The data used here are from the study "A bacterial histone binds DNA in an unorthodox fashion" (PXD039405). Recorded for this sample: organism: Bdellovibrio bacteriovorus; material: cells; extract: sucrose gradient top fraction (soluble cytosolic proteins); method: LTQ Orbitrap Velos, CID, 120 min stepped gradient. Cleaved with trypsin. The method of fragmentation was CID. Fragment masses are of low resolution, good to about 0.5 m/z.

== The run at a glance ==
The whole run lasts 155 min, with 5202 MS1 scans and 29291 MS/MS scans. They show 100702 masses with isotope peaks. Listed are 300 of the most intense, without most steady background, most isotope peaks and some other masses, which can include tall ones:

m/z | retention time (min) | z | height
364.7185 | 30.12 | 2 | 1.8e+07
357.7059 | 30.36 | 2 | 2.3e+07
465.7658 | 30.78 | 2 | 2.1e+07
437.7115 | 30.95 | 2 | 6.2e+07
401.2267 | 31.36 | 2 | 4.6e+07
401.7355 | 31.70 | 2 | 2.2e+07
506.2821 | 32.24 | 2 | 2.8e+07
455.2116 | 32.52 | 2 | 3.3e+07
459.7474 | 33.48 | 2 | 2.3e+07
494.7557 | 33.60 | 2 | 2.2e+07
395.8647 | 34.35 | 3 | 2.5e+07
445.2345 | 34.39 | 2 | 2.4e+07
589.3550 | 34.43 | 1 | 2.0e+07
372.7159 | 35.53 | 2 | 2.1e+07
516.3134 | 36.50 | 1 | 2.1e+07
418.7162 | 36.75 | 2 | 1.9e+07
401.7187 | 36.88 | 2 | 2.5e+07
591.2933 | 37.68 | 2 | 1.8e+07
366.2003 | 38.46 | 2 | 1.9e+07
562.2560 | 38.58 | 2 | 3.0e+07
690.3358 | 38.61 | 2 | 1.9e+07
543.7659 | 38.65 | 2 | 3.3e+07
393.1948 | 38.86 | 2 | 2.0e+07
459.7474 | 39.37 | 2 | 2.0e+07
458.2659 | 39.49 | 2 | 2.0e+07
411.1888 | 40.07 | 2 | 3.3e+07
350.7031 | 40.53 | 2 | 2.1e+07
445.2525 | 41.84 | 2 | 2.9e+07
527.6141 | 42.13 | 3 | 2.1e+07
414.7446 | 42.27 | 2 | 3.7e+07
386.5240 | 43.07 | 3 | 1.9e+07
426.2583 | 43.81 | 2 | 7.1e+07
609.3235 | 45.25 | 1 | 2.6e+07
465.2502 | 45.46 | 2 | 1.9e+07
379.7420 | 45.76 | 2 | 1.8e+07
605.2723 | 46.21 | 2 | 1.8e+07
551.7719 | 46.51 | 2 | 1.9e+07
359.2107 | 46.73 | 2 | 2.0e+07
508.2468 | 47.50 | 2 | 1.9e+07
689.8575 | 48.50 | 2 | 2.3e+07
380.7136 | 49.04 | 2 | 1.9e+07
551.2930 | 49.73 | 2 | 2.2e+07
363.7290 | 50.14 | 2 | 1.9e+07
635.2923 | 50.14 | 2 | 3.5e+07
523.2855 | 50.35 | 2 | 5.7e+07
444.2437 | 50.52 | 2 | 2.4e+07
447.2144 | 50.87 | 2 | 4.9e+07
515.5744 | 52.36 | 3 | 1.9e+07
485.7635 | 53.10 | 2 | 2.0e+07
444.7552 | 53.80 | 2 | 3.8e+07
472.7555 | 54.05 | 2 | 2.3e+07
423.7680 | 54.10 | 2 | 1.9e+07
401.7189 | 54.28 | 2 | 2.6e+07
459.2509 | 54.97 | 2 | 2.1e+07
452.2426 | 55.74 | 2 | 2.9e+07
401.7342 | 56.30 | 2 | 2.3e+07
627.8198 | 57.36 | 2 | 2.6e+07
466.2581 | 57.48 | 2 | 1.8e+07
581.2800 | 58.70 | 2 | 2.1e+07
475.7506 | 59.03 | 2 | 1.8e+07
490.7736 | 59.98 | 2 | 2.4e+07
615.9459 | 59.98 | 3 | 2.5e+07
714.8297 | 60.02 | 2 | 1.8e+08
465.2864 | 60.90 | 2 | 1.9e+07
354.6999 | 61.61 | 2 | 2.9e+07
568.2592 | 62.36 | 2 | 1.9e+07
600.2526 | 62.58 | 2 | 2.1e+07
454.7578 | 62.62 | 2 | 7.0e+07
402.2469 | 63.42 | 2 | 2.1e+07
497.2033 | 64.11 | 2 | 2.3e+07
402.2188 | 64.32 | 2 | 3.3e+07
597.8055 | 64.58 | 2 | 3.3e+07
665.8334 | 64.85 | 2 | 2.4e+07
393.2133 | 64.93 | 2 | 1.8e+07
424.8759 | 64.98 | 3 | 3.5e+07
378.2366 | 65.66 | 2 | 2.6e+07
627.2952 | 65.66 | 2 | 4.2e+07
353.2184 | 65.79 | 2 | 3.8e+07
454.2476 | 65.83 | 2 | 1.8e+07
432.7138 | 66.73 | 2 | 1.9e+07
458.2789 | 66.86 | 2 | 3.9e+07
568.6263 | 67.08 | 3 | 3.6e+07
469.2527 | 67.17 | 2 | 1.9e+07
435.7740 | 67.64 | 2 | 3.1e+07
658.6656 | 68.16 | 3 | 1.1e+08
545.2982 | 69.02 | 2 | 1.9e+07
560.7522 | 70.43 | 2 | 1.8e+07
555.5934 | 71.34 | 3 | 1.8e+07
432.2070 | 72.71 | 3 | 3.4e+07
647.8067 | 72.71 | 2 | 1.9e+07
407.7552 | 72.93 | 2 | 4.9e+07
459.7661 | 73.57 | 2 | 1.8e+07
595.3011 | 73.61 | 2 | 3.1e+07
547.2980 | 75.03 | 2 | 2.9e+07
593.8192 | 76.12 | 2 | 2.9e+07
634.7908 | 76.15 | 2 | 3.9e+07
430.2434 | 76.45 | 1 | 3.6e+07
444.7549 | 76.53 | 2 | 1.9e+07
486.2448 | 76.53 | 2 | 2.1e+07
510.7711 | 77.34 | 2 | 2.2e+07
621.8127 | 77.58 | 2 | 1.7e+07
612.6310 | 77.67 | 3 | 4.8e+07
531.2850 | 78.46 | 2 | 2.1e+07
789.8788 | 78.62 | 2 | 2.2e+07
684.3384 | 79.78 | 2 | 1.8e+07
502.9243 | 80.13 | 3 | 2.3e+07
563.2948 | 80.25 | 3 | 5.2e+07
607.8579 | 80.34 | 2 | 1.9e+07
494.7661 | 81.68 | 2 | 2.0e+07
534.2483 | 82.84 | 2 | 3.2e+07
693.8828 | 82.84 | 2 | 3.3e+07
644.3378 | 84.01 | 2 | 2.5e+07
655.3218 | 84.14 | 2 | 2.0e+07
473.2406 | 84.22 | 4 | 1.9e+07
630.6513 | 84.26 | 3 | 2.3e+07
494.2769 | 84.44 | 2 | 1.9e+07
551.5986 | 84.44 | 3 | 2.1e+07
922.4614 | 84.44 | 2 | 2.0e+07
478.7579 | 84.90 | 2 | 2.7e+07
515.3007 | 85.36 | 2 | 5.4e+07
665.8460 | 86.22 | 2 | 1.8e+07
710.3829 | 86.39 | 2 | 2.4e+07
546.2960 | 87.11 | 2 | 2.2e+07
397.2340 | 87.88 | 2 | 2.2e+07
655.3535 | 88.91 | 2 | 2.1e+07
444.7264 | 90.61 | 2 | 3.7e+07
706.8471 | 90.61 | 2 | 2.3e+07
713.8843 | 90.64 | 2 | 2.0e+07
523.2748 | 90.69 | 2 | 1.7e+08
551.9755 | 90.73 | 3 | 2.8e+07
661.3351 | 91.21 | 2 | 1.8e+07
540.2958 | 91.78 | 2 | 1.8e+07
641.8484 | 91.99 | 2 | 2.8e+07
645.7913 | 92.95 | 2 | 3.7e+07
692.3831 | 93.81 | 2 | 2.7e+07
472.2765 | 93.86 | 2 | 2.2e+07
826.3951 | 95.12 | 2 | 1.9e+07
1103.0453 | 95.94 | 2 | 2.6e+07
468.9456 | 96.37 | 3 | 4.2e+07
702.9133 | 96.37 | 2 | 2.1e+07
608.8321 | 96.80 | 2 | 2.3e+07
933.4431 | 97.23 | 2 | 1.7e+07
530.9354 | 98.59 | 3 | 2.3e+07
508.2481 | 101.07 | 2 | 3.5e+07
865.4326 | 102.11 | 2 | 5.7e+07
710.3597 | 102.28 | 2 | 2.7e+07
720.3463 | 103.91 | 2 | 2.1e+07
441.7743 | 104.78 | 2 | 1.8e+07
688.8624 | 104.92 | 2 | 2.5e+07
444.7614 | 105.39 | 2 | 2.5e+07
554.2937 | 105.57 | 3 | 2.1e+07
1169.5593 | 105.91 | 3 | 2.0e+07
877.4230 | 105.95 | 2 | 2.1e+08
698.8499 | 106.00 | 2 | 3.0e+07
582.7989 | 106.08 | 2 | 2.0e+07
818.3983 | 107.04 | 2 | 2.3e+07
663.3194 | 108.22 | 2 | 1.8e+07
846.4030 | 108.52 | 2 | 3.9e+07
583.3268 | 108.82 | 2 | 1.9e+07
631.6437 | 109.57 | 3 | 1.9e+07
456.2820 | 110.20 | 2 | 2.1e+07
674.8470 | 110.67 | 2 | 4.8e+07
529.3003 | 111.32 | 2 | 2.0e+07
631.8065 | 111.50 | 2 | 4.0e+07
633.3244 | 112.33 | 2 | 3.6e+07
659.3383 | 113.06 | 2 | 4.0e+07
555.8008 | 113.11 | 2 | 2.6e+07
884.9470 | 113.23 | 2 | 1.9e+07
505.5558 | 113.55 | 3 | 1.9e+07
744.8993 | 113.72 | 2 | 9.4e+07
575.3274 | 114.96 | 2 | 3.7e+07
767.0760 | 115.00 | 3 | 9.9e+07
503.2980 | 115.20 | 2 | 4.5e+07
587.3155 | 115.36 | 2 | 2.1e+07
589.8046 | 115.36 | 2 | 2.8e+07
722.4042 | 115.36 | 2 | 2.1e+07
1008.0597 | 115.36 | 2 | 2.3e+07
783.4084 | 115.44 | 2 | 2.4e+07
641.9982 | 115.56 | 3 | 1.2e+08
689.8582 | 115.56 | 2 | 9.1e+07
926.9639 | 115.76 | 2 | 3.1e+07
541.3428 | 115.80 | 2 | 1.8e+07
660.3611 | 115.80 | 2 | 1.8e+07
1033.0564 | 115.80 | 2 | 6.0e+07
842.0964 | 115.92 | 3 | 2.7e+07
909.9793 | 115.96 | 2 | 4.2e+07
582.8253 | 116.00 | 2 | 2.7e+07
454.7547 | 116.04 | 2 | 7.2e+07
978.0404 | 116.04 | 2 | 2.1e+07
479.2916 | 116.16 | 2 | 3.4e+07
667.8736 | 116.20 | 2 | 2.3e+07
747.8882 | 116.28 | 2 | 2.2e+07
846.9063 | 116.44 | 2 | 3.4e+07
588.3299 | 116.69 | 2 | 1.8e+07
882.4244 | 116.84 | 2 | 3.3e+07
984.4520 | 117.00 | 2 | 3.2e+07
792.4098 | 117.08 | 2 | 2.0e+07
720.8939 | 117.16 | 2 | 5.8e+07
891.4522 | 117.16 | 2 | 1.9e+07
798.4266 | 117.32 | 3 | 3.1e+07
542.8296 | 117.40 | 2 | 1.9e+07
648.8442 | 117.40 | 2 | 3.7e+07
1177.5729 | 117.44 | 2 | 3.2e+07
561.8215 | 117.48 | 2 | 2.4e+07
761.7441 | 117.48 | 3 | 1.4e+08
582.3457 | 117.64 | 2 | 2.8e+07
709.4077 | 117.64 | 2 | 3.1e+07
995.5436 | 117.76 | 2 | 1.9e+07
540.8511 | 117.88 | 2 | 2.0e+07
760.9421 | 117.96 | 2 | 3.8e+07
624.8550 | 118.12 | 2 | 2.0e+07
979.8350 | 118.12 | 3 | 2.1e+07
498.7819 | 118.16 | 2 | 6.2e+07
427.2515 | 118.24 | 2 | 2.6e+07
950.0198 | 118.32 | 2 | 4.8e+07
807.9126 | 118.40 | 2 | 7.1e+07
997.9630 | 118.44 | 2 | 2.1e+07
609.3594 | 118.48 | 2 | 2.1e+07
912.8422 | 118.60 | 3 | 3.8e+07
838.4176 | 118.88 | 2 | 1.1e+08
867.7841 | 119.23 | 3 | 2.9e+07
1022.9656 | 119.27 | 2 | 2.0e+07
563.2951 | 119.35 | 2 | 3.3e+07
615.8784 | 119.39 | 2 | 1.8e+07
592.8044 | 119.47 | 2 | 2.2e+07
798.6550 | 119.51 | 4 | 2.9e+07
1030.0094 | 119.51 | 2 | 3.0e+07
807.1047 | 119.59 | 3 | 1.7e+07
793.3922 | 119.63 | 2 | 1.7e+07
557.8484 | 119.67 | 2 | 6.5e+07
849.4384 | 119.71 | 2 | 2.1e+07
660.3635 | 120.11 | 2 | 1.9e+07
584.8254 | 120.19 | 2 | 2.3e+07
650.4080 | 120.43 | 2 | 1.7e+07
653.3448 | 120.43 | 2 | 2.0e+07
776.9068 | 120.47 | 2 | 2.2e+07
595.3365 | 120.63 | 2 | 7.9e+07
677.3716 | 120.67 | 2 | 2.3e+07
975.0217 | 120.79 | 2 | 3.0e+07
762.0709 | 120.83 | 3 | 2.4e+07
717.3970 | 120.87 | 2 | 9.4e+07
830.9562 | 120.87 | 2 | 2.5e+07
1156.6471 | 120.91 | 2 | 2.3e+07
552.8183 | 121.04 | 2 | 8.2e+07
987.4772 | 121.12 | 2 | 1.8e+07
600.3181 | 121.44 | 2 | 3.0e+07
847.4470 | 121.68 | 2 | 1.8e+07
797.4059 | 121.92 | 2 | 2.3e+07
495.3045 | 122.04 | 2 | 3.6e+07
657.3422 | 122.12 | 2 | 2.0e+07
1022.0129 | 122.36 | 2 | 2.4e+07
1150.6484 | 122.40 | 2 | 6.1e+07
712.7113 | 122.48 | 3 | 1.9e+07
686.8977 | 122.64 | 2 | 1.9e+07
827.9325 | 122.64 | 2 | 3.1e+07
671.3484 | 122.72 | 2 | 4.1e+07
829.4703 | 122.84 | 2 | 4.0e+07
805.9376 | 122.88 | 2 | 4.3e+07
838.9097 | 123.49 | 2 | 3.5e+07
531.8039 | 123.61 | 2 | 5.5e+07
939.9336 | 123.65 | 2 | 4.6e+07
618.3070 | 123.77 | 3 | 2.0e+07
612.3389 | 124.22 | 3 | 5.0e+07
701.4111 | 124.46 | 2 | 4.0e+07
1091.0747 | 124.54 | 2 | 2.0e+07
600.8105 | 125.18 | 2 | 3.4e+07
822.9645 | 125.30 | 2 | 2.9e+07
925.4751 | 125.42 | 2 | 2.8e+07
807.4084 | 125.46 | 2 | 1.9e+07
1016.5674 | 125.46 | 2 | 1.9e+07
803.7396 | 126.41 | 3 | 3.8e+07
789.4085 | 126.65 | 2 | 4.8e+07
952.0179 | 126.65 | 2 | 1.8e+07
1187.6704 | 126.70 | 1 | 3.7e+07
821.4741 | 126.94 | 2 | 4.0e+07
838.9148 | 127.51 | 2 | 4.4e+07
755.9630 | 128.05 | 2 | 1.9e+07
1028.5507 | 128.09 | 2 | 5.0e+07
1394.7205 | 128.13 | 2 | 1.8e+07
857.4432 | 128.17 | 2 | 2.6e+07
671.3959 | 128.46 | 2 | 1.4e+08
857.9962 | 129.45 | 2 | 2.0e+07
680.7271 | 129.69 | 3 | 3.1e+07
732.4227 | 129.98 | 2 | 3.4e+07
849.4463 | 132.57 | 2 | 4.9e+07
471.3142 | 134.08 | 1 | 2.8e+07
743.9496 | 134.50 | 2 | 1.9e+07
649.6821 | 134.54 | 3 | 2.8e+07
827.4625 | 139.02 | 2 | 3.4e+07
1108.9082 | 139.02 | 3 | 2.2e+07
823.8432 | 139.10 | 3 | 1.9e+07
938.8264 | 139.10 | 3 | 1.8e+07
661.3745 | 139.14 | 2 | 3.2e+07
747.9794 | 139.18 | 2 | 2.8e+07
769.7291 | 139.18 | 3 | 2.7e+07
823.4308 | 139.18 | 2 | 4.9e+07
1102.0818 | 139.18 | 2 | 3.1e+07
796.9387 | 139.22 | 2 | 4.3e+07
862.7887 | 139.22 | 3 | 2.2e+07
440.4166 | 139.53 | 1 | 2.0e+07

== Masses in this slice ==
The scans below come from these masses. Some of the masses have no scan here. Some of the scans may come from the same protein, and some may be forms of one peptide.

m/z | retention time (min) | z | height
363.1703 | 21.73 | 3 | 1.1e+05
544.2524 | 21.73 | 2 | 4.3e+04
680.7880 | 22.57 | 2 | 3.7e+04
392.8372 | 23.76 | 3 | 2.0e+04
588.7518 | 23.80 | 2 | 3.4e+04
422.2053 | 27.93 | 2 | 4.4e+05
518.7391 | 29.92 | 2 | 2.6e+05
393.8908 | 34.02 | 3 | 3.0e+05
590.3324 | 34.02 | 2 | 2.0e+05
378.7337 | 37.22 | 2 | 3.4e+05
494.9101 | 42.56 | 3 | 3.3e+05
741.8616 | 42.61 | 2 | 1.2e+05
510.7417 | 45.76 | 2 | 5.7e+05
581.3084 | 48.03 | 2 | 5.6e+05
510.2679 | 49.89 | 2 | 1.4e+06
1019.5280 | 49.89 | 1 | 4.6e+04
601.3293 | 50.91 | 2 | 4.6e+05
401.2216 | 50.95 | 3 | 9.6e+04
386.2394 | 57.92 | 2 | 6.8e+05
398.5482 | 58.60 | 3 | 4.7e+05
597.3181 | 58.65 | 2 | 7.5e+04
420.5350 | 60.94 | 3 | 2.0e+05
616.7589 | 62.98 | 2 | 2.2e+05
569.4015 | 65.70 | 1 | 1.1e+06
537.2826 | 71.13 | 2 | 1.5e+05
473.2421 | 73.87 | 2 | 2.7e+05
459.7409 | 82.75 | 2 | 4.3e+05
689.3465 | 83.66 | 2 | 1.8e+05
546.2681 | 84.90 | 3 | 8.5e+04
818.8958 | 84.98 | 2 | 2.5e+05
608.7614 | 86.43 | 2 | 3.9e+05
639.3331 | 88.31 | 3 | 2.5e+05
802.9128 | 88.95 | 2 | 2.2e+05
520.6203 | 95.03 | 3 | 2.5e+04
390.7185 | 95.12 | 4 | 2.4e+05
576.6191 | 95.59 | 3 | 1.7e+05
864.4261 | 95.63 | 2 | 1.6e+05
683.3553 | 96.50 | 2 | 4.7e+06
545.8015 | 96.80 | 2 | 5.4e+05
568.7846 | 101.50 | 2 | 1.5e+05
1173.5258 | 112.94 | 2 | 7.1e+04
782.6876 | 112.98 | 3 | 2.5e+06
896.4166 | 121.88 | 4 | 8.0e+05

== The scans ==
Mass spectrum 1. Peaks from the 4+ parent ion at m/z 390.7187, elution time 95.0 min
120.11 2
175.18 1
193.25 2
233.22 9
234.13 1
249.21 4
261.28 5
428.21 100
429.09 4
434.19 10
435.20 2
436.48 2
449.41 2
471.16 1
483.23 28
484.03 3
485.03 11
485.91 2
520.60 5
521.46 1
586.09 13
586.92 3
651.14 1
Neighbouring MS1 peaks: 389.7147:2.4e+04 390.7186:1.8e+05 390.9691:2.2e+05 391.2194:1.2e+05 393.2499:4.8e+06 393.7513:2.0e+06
Marked peaks:
193.25	y3²⁺ +PLR
436.48	y7²⁺
485.03	y8²⁺ +P
520.60	y9²⁺ +A
586.09	y10²⁺ +M
434.19	y11³⁺ +E
483.23	y12³⁺ +F
261.28	b2 +LF
233.22	a2
428.21	y11-H2O³⁺ or y7-NH3²⁺
Proposed peptides: {"LFEMAPHLVHPLR": 0.99}

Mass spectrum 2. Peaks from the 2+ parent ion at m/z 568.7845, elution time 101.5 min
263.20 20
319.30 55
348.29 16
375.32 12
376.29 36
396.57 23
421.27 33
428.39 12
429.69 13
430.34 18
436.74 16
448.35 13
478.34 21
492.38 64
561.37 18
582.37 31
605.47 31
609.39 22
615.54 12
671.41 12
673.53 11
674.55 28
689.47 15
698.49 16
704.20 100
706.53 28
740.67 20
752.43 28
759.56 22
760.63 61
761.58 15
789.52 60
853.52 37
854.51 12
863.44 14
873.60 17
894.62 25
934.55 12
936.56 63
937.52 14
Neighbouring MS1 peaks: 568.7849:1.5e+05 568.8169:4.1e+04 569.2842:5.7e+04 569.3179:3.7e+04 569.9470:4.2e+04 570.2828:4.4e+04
Marked peaks:
319.30	y3 +GSR
448.35	y4 +E
561.37	y5 +L
674.55	y6 +I
789.52	y7 +D
936.56	y8 +M[Oxidation]
348.29	b3 +SIM[Oxidation]
689.47	b6 +DIL
430.34	y4-H2O
671.41	b6-H2O
934.55	a9
937.52	y8 M+1
Proposed peptides: {"SIM[Oxidation]DILEGSR": 0.99}

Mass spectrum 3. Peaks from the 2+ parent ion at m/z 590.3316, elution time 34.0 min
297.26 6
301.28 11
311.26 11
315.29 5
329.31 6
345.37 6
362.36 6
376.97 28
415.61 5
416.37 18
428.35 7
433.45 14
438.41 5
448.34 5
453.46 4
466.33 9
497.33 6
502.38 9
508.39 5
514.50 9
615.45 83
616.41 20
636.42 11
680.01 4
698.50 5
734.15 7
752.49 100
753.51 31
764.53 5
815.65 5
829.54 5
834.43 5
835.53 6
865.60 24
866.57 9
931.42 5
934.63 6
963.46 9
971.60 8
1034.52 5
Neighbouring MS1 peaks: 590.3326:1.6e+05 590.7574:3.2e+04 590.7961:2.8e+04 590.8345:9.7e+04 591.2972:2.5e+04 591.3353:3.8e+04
Marked peaks:
345.37	y3 +VAR
416.37	y4 +A
615.45	y6 +AQ
752.49	y7 +H
376.97	y7²⁺
865.60	y8 +L
433.45	y8²⁺
497.33	y9²⁺ +Q
315.29	b3 +VSQ
428.35	b4 +L
636.42	b6 +HA
764.53	b7 +Q
835.53	b8 +A
934.63	b9 +V
297.26	b3-H2O
616.41	y6 M+1
753.51	y7 M+1
866.57	y8 M+1
Proposed peptides: {"VSQLHAQAVAR": 0.99}

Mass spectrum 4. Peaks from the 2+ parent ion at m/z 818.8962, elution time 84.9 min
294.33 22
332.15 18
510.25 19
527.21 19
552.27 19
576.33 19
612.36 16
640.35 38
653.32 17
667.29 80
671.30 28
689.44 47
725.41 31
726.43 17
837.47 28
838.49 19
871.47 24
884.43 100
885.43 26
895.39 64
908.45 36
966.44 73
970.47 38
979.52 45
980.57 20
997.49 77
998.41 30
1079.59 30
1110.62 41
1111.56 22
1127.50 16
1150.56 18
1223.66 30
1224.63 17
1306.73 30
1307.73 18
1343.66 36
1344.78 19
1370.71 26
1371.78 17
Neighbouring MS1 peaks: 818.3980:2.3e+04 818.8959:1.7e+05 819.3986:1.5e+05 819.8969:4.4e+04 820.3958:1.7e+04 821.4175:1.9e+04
Marked peaks:
294.33	y2 +FK
510.25	y4 +TD
884.43	y8
997.49	y9 +I
1110.62	y10 +I
1223.66	y11 +I
1370.71	y12 +M[Oxidation]
527.21	b4
640.35	b5 +I
1127.50	b10
1343.66	b12 +TD
725.41	a6
612.36	a5 or y11²⁺
885.43	y8 M+1
998.41	y9 M+1
1111.56	y10 M+1
1224.63	y11 M+1
1344.78	b12 M+1
1371.78	y12 M+1
Proposed peptides: {"HEM[Oxidation]IIIGTTDTDFK": 0.99}

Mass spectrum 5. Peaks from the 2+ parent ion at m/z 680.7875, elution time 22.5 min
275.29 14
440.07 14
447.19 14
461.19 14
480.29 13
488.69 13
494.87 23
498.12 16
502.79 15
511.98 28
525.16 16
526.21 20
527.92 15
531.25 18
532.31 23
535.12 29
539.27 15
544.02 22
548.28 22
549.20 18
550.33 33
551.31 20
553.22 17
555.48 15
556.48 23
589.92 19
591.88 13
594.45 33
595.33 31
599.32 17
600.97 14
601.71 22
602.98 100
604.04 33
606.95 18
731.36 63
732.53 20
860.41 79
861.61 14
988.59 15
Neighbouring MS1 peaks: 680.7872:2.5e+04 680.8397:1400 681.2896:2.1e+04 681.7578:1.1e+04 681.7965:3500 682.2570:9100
Marked peaks: no assignments
Proposed peptides: no confident match

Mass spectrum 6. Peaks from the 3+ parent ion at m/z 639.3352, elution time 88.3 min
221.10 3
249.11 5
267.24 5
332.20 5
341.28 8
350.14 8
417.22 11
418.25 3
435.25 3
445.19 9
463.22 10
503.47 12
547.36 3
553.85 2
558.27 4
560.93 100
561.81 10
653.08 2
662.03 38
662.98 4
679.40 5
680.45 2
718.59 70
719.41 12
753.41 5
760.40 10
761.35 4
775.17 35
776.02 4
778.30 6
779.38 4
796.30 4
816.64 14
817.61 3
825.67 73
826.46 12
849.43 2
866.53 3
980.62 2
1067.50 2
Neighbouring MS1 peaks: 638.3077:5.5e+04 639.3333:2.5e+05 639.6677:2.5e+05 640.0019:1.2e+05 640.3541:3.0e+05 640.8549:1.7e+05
Marked peaks:
332.20	y4
679.40	y7 +TFV
849.43	y9 +GI
503.47	y10²⁺ +R
560.93	y11²⁺ +D
662.03	y13²⁺ +SD
718.59	y14²⁺ +L
775.17	y15²⁺ +I
825.67	y16²⁺ +T
267.24	b2 +EH
341.28	b6²⁺
796.30	b7 +D
1067.50	b9 +DR
816.64	y16-H2O²⁺
249.11	b2-H2O
350.14	b3-H2O
463.22	b4-H2O
778.30	b7-H2O
553.85	b10-H2O²⁺
680.45	y7 M+1
779.38	b7-H2O M+1
Proposed peptides: {"EHTILSDDRGITFVAGGK": 0.99}

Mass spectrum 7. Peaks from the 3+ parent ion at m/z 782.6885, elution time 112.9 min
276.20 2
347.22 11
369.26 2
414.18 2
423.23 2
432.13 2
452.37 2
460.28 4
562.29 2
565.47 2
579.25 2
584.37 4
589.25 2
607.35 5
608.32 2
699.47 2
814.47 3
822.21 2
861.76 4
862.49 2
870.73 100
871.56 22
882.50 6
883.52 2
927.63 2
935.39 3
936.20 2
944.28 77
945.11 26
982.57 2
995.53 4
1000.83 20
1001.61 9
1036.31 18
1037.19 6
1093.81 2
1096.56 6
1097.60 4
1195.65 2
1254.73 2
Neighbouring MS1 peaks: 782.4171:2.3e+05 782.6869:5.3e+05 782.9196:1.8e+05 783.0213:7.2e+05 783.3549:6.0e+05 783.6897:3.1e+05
Marked peaks:
699.47	y6
814.47	y7 +D
927.63	y8 +I
822.21	y14²⁺
870.73	y15²⁺ +P
944.28	y16²⁺ +F
460.28	b4
607.35	b5 +F
935.39	b8 +PC[Carbamidomethyl]A
347.22	b3 or y3
1000.83	y17²⁺ or b17²⁺
1036.31	y18²⁺ or b18²⁺
608.32	b5 M+1
936.20	b8 M+1
Proposed peptides: {"C[Carbamidomethyl]DALFPC[Carbamidomethyl]ALENQIDTHNAEK": 0.99}

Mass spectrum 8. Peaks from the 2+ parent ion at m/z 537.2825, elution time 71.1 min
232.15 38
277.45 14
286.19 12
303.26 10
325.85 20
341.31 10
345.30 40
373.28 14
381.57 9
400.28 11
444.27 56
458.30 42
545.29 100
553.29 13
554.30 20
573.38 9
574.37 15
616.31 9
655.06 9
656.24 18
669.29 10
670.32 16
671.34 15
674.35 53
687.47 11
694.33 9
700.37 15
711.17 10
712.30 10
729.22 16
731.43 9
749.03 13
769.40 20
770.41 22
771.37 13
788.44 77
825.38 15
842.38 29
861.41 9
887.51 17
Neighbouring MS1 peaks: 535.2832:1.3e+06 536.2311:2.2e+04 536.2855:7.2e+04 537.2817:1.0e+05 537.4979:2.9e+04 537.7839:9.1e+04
Marked peaks:
232.15	y2 +GR
345.30	y3 +I
458.30	y4 +L
545.29	y5 +S
674.35	y6 +E
788.44	y7 +N
887.51	y8 +V
444.27	y8²⁺
286.19	b3 +ADV
400.28	b4 +N
616.31	b6 +ES
729.22	b7 +L
842.38	b8 +I
770.41	y7-H2O
825.38	b8-NH3
Proposed peptides: {"ADVNESLIGR": 0.99}

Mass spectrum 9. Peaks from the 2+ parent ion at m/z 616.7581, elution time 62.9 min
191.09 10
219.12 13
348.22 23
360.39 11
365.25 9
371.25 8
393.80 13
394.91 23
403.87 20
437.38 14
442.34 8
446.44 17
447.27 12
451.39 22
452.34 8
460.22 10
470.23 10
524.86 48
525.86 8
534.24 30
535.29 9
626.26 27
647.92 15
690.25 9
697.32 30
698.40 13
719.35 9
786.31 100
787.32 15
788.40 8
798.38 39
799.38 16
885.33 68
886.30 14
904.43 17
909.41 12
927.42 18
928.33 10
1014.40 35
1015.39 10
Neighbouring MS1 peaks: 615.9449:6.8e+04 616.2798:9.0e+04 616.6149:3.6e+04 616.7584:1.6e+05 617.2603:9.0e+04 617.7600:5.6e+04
Marked peaks:
365.25	y3 +SMK
626.26	y5 +NM[Oxidation]
786.31	y6 +C[Carbamidomethyl]
393.80	y6²⁺
885.33	y7 +V
1014.40	y8 +E
219.12	b2 +AF
348.22	b3 +E
447.27	b4 +V
191.09	a2
927.42	a8
787.32	y6 M+1
886.30	y7 M+1
1015.39	y8 M+1
Proposed peptides: {"AFEVC[Carbamidomethyl]NM[Oxidation]SMK": 0.85, "AFEVC[Carbamidomethyl]NMSM[Oxidation]K": 0.15}
Too few site-determining ions to place the modification firmly.

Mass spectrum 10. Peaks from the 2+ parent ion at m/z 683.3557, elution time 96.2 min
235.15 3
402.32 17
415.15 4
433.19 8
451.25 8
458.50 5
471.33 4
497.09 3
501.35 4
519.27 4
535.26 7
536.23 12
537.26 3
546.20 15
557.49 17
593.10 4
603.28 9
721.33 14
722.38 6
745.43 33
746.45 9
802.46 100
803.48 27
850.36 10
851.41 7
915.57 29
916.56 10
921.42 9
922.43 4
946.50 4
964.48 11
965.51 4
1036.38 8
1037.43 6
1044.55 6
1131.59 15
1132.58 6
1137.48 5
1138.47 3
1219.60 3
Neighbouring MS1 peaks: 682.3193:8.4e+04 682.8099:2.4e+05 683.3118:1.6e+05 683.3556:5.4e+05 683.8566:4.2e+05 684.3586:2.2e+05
Marked peaks:
402.32	y4
501.35	y5 +V
745.43	y7 +PF
802.46	y8 +G
915.57	y9 +I
458.50	y9²⁺
1044.55	y10 +E
1131.59	y11 +S
235.15	b2 +YA
451.25	b4 +SE
964.48	b9
1219.60	b12 +GPT
557.49	y11-H2O²⁺
433.19	b4-H2O
546.20	b5-H2O
603.28	b6-H2O
946.50	b9-H2O
536.23	a5
746.45	y7 M+1
803.48	y8 M+1
916.56	y9 M+1
965.51	b9 M+1
1132.58	y11 M+1
Proposed peptides: {"YASEIGPFVGPTK": 0.99}

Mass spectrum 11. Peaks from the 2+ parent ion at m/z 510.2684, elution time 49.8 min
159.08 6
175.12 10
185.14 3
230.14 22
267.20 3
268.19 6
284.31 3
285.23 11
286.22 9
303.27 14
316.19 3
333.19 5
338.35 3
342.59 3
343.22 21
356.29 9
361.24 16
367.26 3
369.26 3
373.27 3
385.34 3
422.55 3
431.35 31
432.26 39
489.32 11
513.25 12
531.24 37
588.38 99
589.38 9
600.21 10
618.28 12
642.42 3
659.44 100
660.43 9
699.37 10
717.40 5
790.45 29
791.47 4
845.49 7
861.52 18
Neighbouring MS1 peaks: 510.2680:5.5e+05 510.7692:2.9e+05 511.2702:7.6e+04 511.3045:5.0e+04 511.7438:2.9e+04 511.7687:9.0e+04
Marked peaks:
175.12	y1 +R
303.27	y2 +Q
489.32	y4 +SV
588.38	y5 +V
659.44	y6 +A
790.45	y7 +M
861.52	y8 +A
431.35	y8²⁺
159.08	b2 +SA
230.14	b3 +A
361.24	b4 +M
432.26	b5 +A
531.24	b6 +V
618.28	b7 +S
717.40	b8 +V
845.49	b9 +Q
285.23	y2-H2O
385.34	y3-NH3
642.42	y6-NH3
343.22	b4-H2O
513.25	b6-H2O
600.21	b7-H2O
699.37	b8-H2O
333.19	a4
589.38	y5 M+1
660.43	y6 M+1
791.47	y7 M+1
Proposed peptides: {"SAAMAVSVQR": 0.99}

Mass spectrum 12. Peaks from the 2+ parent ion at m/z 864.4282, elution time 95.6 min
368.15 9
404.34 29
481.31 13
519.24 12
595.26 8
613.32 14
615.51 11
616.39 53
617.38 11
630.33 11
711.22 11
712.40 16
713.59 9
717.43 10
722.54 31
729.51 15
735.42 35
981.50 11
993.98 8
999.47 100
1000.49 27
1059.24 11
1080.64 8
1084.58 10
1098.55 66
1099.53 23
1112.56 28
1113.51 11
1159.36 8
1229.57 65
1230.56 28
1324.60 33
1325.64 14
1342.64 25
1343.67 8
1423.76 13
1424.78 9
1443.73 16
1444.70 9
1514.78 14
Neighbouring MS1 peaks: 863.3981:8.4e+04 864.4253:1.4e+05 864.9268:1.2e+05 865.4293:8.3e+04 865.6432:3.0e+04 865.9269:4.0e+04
Marked peaks:
404.34	y4
519.24	y5 +D
616.39	y6 +P
999.47	y9 +MDH
1098.55	y10 +V
1229.57	y11 +M
615.51	y11²⁺
1342.64	y12 +L
1443.73	y13 +T
722.54	y13²⁺
1514.78	y14 +A
630.33	b6
729.51	b7 +V
1112.56	b10 +MDH
1324.60	b12 +PD
1423.76	b13 +V
735.42	y7-H2O
981.50	y9-H2O
1080.64	y10-H2O
368.15	b4-H2O
481.31	b5-H2O
613.32	b6-NH3
712.40	b7-NH3
1084.58	a10
617.38	y6 M+1
713.59	b7-NH3 M+1
1000.49	y9 M+1
1099.53	y10 M+1
1113.51	b10 M+1
1230.56	y11 M+1
1343.67	y12 M+1
1424.78	b13 M+1
1444.70	y13 M+1
Proposed peptides: {"NVATLMVMDHPDVGTK": 0.99}

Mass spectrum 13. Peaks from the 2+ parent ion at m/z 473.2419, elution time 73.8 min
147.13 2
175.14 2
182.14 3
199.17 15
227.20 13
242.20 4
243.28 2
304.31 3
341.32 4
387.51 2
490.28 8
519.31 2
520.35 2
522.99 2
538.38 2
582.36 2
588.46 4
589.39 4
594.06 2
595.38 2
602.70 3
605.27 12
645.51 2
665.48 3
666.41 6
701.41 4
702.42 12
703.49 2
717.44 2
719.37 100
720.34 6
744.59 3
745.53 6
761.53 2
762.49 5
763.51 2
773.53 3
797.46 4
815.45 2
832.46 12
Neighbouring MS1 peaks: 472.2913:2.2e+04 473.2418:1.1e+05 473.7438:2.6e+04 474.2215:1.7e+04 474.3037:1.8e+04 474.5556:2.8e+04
Marked peaks:
175.14	y1 +R
304.31	y2 +E
490.28	y3 +W
605.27	y4 +D
719.37	y5 +N
832.46	y6 +L
227.20	b2 +IL
341.32	b3 +N
701.41	y5-H2O
702.42	y5-NH3
815.45	y6-NH3
199.17	a2
703.49	y5-NH3 M+1
720.34	y5 M+1
Proposed peptides: {"ILNDWER": 0.99}

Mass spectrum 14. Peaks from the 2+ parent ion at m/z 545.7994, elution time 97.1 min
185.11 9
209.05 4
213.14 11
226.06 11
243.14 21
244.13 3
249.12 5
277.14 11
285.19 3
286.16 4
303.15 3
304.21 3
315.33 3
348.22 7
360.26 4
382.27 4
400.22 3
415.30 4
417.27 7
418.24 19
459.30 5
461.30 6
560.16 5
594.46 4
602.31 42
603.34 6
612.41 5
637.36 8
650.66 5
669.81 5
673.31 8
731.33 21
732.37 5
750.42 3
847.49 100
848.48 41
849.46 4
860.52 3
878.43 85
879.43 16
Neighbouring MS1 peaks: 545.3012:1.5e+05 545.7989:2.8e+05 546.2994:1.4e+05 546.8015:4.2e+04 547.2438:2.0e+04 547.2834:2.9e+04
Marked peaks:
418.24	y3 +NER
602.31	y5 +AL
731.33	y6 +E
878.43	y7 +F
213.14	b2 +LV
360.26	b3 +F
560.16	b5 +EA
673.31	b6 +L
286.16	y2-H2O
400.22	y3-H2O
185.11	a2
461.30	a4
603.34	y5 M+1
732.37	y6 M+1
879.43	y7 M+1
Proposed peptides: {"LVFEALNER": 0.99}

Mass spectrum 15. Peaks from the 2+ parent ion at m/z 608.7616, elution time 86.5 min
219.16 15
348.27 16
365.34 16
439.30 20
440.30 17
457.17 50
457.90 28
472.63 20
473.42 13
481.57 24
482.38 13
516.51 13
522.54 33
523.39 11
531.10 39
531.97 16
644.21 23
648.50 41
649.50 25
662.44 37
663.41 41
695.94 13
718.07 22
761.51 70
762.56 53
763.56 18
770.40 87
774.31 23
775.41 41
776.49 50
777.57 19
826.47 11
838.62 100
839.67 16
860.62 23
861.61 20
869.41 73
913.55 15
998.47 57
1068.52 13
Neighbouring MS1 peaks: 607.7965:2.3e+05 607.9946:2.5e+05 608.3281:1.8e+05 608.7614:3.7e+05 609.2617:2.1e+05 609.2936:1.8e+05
Compared with scan 9, the neutral mass is about 15.99 Da lighter. The peaks in common include scan 9's b2, b3 and y3. Moved by the same mass: that scan's y6 to 770.40, y7 to 869.41, y8 to 998.47.
Marked peaks:
365.34	y3 +SMK
770.40	y6 +C[Carbamidomethyl]NM
869.41	y7 +V
998.47	y8 +E
219.16	b2 +AF
348.27	b3 +E
Proposed peptides: {"AFEVC[Carbamidomethyl]NMSMK": 0.90}

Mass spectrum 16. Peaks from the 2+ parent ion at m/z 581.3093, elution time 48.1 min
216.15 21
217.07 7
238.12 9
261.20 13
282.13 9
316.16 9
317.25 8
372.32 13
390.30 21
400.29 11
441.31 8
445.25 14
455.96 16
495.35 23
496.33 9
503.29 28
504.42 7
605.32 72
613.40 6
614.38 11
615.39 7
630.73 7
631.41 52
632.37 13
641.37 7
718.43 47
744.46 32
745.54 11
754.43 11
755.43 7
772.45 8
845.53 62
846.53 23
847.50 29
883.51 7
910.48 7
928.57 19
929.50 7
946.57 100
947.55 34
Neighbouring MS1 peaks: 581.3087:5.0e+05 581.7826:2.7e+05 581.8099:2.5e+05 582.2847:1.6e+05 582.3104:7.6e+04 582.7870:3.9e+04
Marked peaks:
261.20	y2 +NK
390.30	y3 +E
503.29	y4 +I
631.41	y5 +Q
316.16	y5²⁺
744.46	y6 +I
845.53	y7 +T
946.57	y8 +T
216.15	b2 +SQ
772.45	b7
372.32	y3-H2O
613.40	y5-H2O
614.38	y5-NH3
928.57	y8-H2O
400.29	b4-H2O
641.37	b6-H2O
754.43	b7-H2O
883.51	b8-H2O
504.42	y4 M+1
632.37	y5 M+1
745.54	y6 M+1
846.53	y7 M+1
947.55	y8 M+1
Proposed peptides: {"SQTTIQIENK": 0.99}

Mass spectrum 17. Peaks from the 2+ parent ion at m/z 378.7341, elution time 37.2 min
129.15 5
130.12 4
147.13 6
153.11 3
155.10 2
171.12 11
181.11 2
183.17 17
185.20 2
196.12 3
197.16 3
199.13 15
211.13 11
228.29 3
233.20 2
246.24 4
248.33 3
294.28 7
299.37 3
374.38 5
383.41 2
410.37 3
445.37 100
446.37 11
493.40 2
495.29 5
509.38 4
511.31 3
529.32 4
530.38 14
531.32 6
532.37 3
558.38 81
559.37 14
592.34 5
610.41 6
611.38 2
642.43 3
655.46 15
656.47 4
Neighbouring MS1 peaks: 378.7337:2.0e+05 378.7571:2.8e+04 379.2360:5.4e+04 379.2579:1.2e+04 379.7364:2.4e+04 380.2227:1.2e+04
Marked peaks:
147.13	y1 +K
246.24	y2 +V
374.38	y4 +GA
445.37	y5 +A
558.38	y6 +I
655.46	y7 +P
199.13	b2 +TP
383.41	b4 +IA
511.31	b6 +GA
610.41	b7 +V
129.15	y1-H2O
228.29	y2-H2O
181.11	b2-H2O
294.28	b3-H2O
493.40	b6-H2O
592.34	b7-H2O
171.12	a2
446.37	y5 M+1
559.37	y6 M+1
611.38	b7 M+1
656.47	y7 M+1
Proposed peptides: {"TPIAGAVK": 0.99}

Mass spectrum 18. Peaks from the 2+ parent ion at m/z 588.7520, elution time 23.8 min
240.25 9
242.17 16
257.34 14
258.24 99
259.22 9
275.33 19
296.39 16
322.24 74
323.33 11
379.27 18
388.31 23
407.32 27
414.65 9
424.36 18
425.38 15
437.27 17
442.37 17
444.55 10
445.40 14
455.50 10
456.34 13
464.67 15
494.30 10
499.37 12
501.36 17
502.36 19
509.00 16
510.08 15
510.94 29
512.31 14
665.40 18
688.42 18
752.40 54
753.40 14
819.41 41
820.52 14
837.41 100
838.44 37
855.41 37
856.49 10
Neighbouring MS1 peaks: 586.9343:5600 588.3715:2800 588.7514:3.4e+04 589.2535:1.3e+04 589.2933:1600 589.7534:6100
Marked peaks:
322.24	y2 +M[Oxidation]R
437.27	y3 +D
665.40	y5 +VE
752.40	y6 +S
445.40	y7²⁺ +H
512.31	b5
855.41	b8 +VED
407.32	b4-H2O
494.30	b5-H2O
837.41	b8-H2O
753.40	y6 M+1
838.44	b8-H2O M+1
856.49	b8 M+1
Proposed peptides: {"ETGHSVEDM[Oxidation]R": 0.99}

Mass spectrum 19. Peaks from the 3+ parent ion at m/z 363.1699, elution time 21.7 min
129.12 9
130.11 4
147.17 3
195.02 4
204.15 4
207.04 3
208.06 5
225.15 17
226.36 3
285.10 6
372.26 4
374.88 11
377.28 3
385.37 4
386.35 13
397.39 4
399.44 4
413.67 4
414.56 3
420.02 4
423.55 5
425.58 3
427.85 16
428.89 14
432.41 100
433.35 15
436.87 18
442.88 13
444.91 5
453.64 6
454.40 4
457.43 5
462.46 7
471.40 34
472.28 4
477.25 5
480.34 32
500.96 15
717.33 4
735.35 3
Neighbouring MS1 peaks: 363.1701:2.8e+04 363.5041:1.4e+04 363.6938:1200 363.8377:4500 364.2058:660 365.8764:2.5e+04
Marked peaks:
147.17	y1 +K
204.15	y2 +G
477.25	y4 +C[Carbamidomethyl]L
374.88	y6²⁺ +RD
432.41	y7²⁺ +D
500.96	y8²⁺ +H
225.15	b2 +SH
386.35	b6²⁺
442.88	b7²⁺ +L
471.40	b8²⁺ +G
129.12	y1-H2O
207.04	b2-H2O
Proposed peptides: {"SHDRDC[Carbamidomethyl]LGK": 0.99}

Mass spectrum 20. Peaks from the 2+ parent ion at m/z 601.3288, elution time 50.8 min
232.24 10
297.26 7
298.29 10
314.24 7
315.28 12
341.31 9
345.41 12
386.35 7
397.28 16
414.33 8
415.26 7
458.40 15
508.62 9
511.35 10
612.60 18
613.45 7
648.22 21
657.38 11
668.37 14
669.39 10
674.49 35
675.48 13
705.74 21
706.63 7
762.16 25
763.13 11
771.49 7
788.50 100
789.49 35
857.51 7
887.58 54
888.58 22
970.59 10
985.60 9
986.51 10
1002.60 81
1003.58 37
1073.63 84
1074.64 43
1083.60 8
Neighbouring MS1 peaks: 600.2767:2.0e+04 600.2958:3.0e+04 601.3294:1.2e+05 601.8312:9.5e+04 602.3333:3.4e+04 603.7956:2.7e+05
Compared with scan 8, this peptide measures about 128.09 Da heavier. The peaks in common include scan 8's y2, y3, y4, y6, y7 and y8. Moved by the same mass: that scan's b3 to 414.33 (b4 here), b7 to 857.51 (b8 here), b8 to 970.59 (b9 here).
Marked peaks:
232.24	y2 +GR
345.41	y3 +I
458.40	y4 +L
674.49	y6 +ES
788.50	y7 +N
887.58	y8 +V
1002.60	y9 +D
1073.63	y10 +A
315.28	b3 +KAD
414.33	b4 +V
657.38	b6 +NE
857.51	b8 +SL
970.59	b9 +I
771.49	y7-NH3
985.60	y9-NH3
297.26	b3-H2O
298.29	b3-NH3
397.28	b4-NH3
511.35	b5-NH3
386.35	a4
675.48	y6 M+1
789.49	y7 M+1
888.58	y8 M+1
1003.58	y9 M+1
1074.64	y10 M+1
Proposed peptides: {"KADVNESLIGR": 0.99}

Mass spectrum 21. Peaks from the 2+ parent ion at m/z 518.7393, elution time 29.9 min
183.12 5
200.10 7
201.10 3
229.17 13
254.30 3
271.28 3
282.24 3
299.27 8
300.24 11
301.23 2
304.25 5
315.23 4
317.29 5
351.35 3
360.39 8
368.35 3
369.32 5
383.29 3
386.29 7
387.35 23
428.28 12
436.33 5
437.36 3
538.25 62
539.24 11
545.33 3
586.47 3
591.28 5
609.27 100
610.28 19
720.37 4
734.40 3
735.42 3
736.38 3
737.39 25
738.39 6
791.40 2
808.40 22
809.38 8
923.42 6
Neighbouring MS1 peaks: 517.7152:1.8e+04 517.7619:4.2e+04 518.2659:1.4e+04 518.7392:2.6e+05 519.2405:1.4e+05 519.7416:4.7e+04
Marked peaks:
304.25	y2 +ER
538.25	y4 +SM[Oxidation]
609.27	y5 +A
737.39	y6 +Q
369.32	y6²⁺
808.40	y7 +A
923.42	y8 +D
229.17	b2 +LD
300.24	b3 +A
428.28	b4 +Q
586.47	b6 +AS
591.28	y5-H2O
720.37	y6-NH3
791.40	y7-NH3
282.24	b3-H2O
539.24	y4 M+1
610.28	y5 M+1
738.39	y6 M+1
809.38	y7 M+1
Proposed peptides: {"LDAQASM[Oxidation]ER": 0.99}

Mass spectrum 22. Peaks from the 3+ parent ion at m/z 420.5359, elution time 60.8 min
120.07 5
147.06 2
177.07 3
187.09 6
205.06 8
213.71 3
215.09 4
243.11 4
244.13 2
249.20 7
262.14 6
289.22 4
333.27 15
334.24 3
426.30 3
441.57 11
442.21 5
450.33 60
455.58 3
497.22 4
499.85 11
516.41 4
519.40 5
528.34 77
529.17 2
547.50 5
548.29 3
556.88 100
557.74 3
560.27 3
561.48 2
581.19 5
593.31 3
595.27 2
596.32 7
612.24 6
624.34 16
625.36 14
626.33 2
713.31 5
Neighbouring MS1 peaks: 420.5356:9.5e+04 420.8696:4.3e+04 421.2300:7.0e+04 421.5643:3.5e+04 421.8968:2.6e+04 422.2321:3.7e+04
Marked peaks:
289.22	y2 +NR
426.30	y3 +H
497.22	y4 +A
612.24	y5 +D
713.31	y6 +T
450.33	y7²⁺ +W
499.85	y8²⁺ +V
528.34	y9²⁺ +G
556.88	y10²⁺ +G
205.06	b2 +FG
262.14	b3 +G
595.27	y5-NH3
187.09	b2-H2O
177.07	a2
333.27	a4
441.57	y7-H2O²⁺ or y7-NH3²⁺
Proposed peptides: {"FGGVWTDAHNR": 0.99}

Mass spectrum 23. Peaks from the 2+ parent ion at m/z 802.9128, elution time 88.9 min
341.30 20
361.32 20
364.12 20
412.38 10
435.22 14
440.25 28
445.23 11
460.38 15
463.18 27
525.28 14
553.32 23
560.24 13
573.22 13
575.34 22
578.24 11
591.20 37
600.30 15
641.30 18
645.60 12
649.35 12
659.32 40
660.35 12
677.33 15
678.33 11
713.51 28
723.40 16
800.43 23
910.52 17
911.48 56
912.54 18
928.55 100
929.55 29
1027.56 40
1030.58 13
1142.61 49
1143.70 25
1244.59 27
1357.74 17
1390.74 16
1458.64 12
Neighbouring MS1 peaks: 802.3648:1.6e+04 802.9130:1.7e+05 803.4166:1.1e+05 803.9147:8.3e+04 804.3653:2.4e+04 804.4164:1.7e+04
Marked peaks:
361.32	y3 +ITK
460.38	y4 +V
575.34	y5 +D
800.43	y7 +PQ
928.55	y8 +Q
1027.56	y9 +V
1142.61	y10 +D
645.60	y11²⁺ +M[Oxidation]
1390.74	y12 +T
463.18	b4
578.24	b5 +D
677.33	b6 +V
1030.58	b9 +QPQ
1244.59	b11 +DV
1357.74	b12 +I
1458.64	b13 +T
910.52	y8-H2O
911.48	y8-NH3
445.23	b4-H2O
560.24	b5-H2O
659.32	b6-H2O
435.22	a4
649.35	a6
660.35	b6-H2O M+1
912.54	y8-NH3 M+1
929.55	y8 M+1
1143.70	y10 M+1
Proposed peptides: {"TITM[Oxidation]DVQPQDVITK": 0.99}

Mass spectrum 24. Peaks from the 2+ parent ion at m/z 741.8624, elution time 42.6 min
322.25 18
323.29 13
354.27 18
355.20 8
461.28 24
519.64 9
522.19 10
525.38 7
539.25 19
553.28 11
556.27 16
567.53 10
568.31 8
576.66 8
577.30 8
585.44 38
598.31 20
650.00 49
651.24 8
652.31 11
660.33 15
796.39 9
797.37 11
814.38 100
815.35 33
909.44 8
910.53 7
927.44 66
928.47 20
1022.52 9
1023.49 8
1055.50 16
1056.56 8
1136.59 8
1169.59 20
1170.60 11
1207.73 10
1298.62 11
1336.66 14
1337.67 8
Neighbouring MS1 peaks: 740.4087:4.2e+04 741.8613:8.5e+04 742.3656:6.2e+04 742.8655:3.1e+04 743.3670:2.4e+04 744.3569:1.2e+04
Marked peaks:
461.28	y4
598.31	y5 +H
814.38	y7 +DT
927.44	y8 +I
1055.50	y9 +Q
1169.59	y10 +N
585.44	y10²⁺
1298.62	y11 +E
650.00	y11²⁺
556.27	b5
1022.52	b9
1136.59	b10 +N
1207.73	b11 +A
1336.66	b12 +E
796.39	y7-H2O
797.37	y7-NH3
909.44	y8-H2O
539.25	b5-NH3
652.31	b6-NH3
815.35	y7 M+1
928.47	y8 M+1
1023.49	b9 M+1
1056.56	y9 M+1
1170.60	y10 M+1
1337.67	b12 M+1
Proposed peptides: {"ALENQIDTHNAEK": 0.99}

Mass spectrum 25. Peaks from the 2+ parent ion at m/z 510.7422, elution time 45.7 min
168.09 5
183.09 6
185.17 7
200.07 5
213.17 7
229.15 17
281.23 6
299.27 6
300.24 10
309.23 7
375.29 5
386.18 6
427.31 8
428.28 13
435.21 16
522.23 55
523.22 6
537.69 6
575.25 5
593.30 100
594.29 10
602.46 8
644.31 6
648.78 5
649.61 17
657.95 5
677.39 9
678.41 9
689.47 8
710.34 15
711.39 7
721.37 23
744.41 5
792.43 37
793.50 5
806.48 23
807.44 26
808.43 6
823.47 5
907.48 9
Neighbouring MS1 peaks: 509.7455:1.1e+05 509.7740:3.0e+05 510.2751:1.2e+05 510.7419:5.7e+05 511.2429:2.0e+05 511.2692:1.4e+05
Against scan 21, this peptide measures about 15.99 Da lighter. The peaks in common include scan 21's b2, b3 and b4. Moved by the same mass: that scan's y4 to 522.23, y5 to 593.30, y6 to 721.37, y7 to 792.43, y8 to 907.48.
Marked peaks:
435.21	y3 +MER
522.23	y4 +S
593.30	y5 +A
721.37	y6 +Q
792.43	y7 +A
907.48	y8 +D
229.15	b2 +LD
300.24	b3 +A
428.28	b4 +Q
575.25	y5-H2O
523.22	y4 M+1
594.29	y5 M+1
793.50	y7 M+1
Proposed peptides: {"LDAQASMER": 0.99}

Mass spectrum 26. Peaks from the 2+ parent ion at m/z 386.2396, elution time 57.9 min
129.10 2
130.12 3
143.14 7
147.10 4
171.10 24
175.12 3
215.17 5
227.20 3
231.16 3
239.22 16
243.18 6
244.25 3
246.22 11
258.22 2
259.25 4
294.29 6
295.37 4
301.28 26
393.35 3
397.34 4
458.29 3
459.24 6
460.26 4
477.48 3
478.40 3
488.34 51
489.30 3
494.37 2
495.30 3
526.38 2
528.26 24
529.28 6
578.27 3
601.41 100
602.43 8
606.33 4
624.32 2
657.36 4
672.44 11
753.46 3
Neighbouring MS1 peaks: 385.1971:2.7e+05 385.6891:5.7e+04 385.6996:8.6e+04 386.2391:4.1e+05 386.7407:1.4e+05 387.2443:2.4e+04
Marked peaks:
175.12	y1 +R
246.22	y2 +A
488.34	y4 +IE
601.41	y5 +L
301.28	y5²⁺
672.44	y6 +A
171.10	b2 +VA
397.34	b4 +LI
526.38	b5 +E
143.14	a2
489.30	y4 M+1
602.43	y5 M+1
Proposed peptides: {"VALIEAR": 0.99}

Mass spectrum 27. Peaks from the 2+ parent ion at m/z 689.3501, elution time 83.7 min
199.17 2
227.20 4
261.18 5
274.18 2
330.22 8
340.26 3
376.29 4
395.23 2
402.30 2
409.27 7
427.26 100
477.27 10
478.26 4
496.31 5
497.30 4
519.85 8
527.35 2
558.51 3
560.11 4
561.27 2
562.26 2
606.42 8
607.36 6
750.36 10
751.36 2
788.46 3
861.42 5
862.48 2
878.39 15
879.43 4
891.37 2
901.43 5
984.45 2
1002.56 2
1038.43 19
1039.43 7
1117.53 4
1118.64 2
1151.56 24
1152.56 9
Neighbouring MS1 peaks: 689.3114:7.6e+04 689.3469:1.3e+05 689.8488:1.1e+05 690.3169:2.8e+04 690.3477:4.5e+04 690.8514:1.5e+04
Marked peaks:
261.18	y2 +NK
376.29	y3 +D
477.27	y4 +T
750.36	y6 +C[Carbamidomethyl]L
878.39	y7 +Q
1038.43	y8 +C[Carbamidomethyl]
519.85	y8²⁺
1151.56	y9 +I
227.20	b2 +II
340.26	b3 +I
788.46	b6 +C[Carbamidomethyl]QC[Carbamidomethyl]
901.43	b7 +L
1002.56	b8 +T
1117.53	b9 +D
861.42	y7-NH3
984.45	b8-H2O
199.17	a2
478.26	y4 M+1
751.36	y6 M+1
862.48	y7-NH3 M+1
879.43	y7 M+1
1039.43	y8 M+1
1118.64	b9 M+1
1152.56	y9 M+1
Proposed peptides: {"IIIC[Carbamidomethyl]QC[Carbamidomethyl]LTDNK": 0.90}

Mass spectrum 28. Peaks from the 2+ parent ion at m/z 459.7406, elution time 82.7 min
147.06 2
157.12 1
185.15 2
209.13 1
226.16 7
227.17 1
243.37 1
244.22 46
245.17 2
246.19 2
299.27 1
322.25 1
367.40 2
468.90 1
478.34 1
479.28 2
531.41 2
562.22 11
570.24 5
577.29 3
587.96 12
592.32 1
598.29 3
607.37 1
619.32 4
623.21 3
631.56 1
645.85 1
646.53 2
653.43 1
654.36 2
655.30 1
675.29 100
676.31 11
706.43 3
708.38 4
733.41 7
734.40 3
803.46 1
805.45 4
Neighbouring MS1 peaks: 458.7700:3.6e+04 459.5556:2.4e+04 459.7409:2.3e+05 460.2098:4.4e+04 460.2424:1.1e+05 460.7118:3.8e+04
Marked peaks:
244.22	y2 +PK
577.29	y5 +FAD
708.38	y6 +M
805.45	y7 +P
675.29	b6
226.16	y2-H2O
676.31	b6 M+1
Proposed peptides: {"IPMFADPK": 0.98}

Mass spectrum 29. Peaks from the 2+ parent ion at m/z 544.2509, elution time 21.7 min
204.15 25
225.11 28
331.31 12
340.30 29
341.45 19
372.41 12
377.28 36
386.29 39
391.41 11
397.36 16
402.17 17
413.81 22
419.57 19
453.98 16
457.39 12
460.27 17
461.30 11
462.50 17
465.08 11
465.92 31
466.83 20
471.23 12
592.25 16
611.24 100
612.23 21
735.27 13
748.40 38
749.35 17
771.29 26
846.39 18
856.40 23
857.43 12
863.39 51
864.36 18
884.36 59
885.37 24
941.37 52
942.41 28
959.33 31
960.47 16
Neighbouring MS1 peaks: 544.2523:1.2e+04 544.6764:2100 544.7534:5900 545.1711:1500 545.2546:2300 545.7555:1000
The same neutral mass as scan 19, at another charge and at about the same time. Shared peaks include scan 19's b2, b6²⁺, b8²⁺ and y2.
Marked peaks:
204.15	y2 +GK
592.25	y5 +DC[Carbamidomethyl]L
748.40	y6 +R
863.39	y7 +D
225.11	b2 +SH
611.24	b5 +DRD
771.29	b6 +C[Carbamidomethyl]
386.29	b6²⁺
884.36	b7 +L
941.37	b8 +G
471.23	b8²⁺
460.27	y4-NH3
846.39	y7-NH3
856.40	a7
612.23	b5 M+1
749.35	y6 M+1
864.36	y7 M+1
885.37	b7 M+1
942.41	b8 M+1
Proposed peptides: {"SHDRDC[Carbamidomethyl]LGK": 0.99}

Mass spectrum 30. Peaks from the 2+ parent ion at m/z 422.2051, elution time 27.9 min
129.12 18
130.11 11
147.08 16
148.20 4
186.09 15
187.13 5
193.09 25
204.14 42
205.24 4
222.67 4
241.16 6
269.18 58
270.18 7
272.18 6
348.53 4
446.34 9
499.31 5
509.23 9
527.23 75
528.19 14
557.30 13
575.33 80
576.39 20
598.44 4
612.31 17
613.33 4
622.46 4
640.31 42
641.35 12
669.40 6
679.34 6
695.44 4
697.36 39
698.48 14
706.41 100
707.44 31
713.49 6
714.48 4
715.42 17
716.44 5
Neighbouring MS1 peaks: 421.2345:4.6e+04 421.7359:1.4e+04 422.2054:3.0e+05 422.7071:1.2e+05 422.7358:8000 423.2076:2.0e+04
Marked peaks:
147.08	y1 +K
204.14	y2 +G
446.34	y4 +EI
575.33	y5 +E
706.41	y6 +M
269.18	b2 +HM
527.23	b4 +EE
640.31	b5 +I
697.36	b6 +G
129.12	y1-H2O
186.09	y2-H2O
557.30	y5-H2O
509.23	b4-H2O
679.34	b6-H2O
241.16	a2
499.31	a4
612.31	a5
669.40	a6
528.19	b4 M+1
576.39	y5 M+1
641.35	b5 M+1
698.48	b6 M+1
707.44	y6 M+1
Proposed peptides: {"HMEEIGK": 0.99}

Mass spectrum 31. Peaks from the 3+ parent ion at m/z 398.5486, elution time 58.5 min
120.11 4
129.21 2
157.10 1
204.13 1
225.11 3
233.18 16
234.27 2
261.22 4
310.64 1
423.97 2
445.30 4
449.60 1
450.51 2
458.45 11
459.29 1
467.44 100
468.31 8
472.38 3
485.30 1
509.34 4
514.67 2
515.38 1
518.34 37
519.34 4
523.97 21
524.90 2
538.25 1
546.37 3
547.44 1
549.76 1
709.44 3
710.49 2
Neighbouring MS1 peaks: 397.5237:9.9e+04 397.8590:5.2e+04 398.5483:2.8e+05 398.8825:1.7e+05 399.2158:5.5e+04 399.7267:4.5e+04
Marked peaks:
445.30	y5
546.37	y6 +T
709.44	y7 +Y
423.97	y8²⁺ +H
467.44	y9²⁺ +S
523.97	y10²⁺ +I
261.22	b2 +FI
485.30	b4 +SH
458.45	y9-H2O²⁺
233.18	a2
547.44	y6 M+1
710.49	y7 M+1
Proposed peptides: {"FISHYTAGIGK": 0.99}

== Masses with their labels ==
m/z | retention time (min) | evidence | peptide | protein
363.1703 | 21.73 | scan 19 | SHDRDC[Carbamidomethyl]LGK | Putative transcriptional regulator (Q6MIT8)
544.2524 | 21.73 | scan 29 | SHDRDC[Carbamidomethyl]LGK | Putative transcriptional regulator (Q6MIT8)
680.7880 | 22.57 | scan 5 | unknown | -
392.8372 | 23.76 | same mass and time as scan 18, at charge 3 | ETGHSVEDM[Oxidation]R | glpD
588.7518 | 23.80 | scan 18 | ETGHSVEDM[Oxidation]R | glpD
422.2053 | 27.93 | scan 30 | HMEEIGK | glpD
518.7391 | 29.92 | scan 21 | LDAQASM[Oxidation]ER | glpD
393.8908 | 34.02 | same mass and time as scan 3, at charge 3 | VSQLHAQAVAR | fliA
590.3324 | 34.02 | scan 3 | VSQLHAQAVAR | fliA
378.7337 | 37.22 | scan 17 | TPIAGAVK | Mannose-1-phosphate guanyltransferase (Q6MRD5)
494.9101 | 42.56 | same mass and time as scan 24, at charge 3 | ALENQIDTHNAEK | Glutamate dehydrogenase (Q6MPX2)
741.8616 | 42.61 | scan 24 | ALENQIDTHNAEK | Glutamate dehydrogenase (Q6MPX2)
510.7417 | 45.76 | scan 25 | LDAQASMER | glpD
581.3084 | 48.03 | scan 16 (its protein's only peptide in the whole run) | SQTTIQIENK | MBL fold metallo-hydrolase (A0A1Z3N653) (rests on one peptide)
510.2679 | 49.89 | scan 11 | SAAMAVSVQR | Glutamate dehydrogenase (Q6MPX2)
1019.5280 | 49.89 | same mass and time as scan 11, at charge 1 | SAAMAVSVQR | Glutamate dehydrogenase (Q6MPX2)
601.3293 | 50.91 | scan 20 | KADVNESLIGR | Putative transcriptional regulator (Q6MIT8)
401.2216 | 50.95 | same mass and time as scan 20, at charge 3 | KADVNESLIGR | Putative transcriptional regulator (Q6MIT8)
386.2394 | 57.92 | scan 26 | VALIEAR | glpD
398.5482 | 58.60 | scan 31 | FISHYTAGIGK | Putative transcriptional regulator (Q6MIT8)
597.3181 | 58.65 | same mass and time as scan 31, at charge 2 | FISHYTAGIGK | Putative transcriptional regulator (Q6MIT8)
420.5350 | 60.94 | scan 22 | FGGVWTDAHNR | Mannose-1-phosphate guanyltransferase (Q6MRD5)
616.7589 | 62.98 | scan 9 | AFEVC[Carbamidomethyl]NM[Oxidation]SMK (site uncertain) | Glutamate dehydrogenase (Q6MPX2)
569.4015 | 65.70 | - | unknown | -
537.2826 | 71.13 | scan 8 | ADVNESLIGR | Putative transcriptional regulator (Q6MIT8)
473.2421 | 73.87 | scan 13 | ILNDWER | Band 7 protein (Q6MKS9)
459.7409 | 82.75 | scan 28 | IPMFADPK | Putative transcriptional regulator (Q6MIT8)
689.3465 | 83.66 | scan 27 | IIIC[Carbamidomethyl]QC[Carbamidomethyl]LTDNK | Putative transcriptional regulator (Q6MIT8)
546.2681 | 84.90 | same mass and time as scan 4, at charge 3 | HEM[Oxidation]IIIGTTDTDFK | glpD
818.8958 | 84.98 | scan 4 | HEM[Oxidation]IIIGTTDTDFK | glpD
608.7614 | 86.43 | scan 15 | AFEVC[Carbamidomethyl]NMSMK | Glutamate dehydrogenase (Q6MPX2)
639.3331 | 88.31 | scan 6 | EHTILSDDRGITFVAGGK | glpD
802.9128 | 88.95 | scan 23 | TITM[Oxidation]DVQPQDVITK | Band 7 protein (Q6MKS9)
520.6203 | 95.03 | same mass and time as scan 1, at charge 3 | LFEMAPHLVHPLR | glpD
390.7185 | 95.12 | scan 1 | LFEMAPHLVHPLR | glpD
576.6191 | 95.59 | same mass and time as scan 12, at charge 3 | NVATLMVMDHPDVGTK | Mannose-1-phosphate guanyltransferase (Q6MRD5)
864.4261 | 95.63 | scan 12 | NVATLMVMDHPDVGTK | Mannose-1-phosphate guanyltransferase (Q6MRD5)
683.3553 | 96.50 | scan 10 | YASEIGPFVGPTK | Glutamate dehydrogenase (Q6MPX2)
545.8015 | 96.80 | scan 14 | LVFEALNER | glpD
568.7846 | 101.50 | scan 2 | SIM[Oxidation]DILEGSR | fliA
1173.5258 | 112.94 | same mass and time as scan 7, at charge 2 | C[Carbamidomethyl]DALFPC[Carbamidomethyl]ALENQIDTHNAEK | Glutamate dehydrogenase (Q6MPX2)
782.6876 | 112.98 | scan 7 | C[Carbamidomethyl]DALFPC[Carbamidomethyl]ALENQIDTHNAEK | Glutamate dehydrogenase (Q6MPX2)
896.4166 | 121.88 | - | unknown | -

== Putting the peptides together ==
- Scans 1, 4, 6, 14, 18, 21, 25, 26 and 30: 8 peptides of Glycerol-3-phosphate dehydrogenase (glpD, Q6MR87). These scans cover residues 46-52, 80-88, 91-103, 141-149, 288-301, 359-376, 434-443 and 504-510 of its 544 residues.
- Scans 2 and 3: 2 peptides of RNA polymerase sigma factor (fliA, Q6MI54). These scans cover residues 169-178 and 234-244 of its 261 residues.
- Scans 7, 9, 10, 11, 15 and 24: 5 peptides of Glutamate dehydrogenase (Bd0717, Q6MPX2). These scans cover residues 134-146, 208-217, 294-313 and 402-411 of its 424 residues.
- Scans 8, 19, 20, 27, 28, 29 and 31: 6 peptides of Putative transcriptional regulator (Bd3060, Q6MIT8). These scans cover residues 56-66, 114-133, 142-149 and 205-215 of its 216 residues.
- Scans 12, 17 and 22: 3 peptides of Mannose-1-phosphate guanyltransferase (Bd0153, Q6MRD5). These scans cover residues 132-158 and 165-172 of its 329 residues.
- Scans 13 and 23: 2 peptides of Band 7 protein (Bd2304, Q6MKS9). These scans cover residues 21-27 and 61-74 of its 250 residues.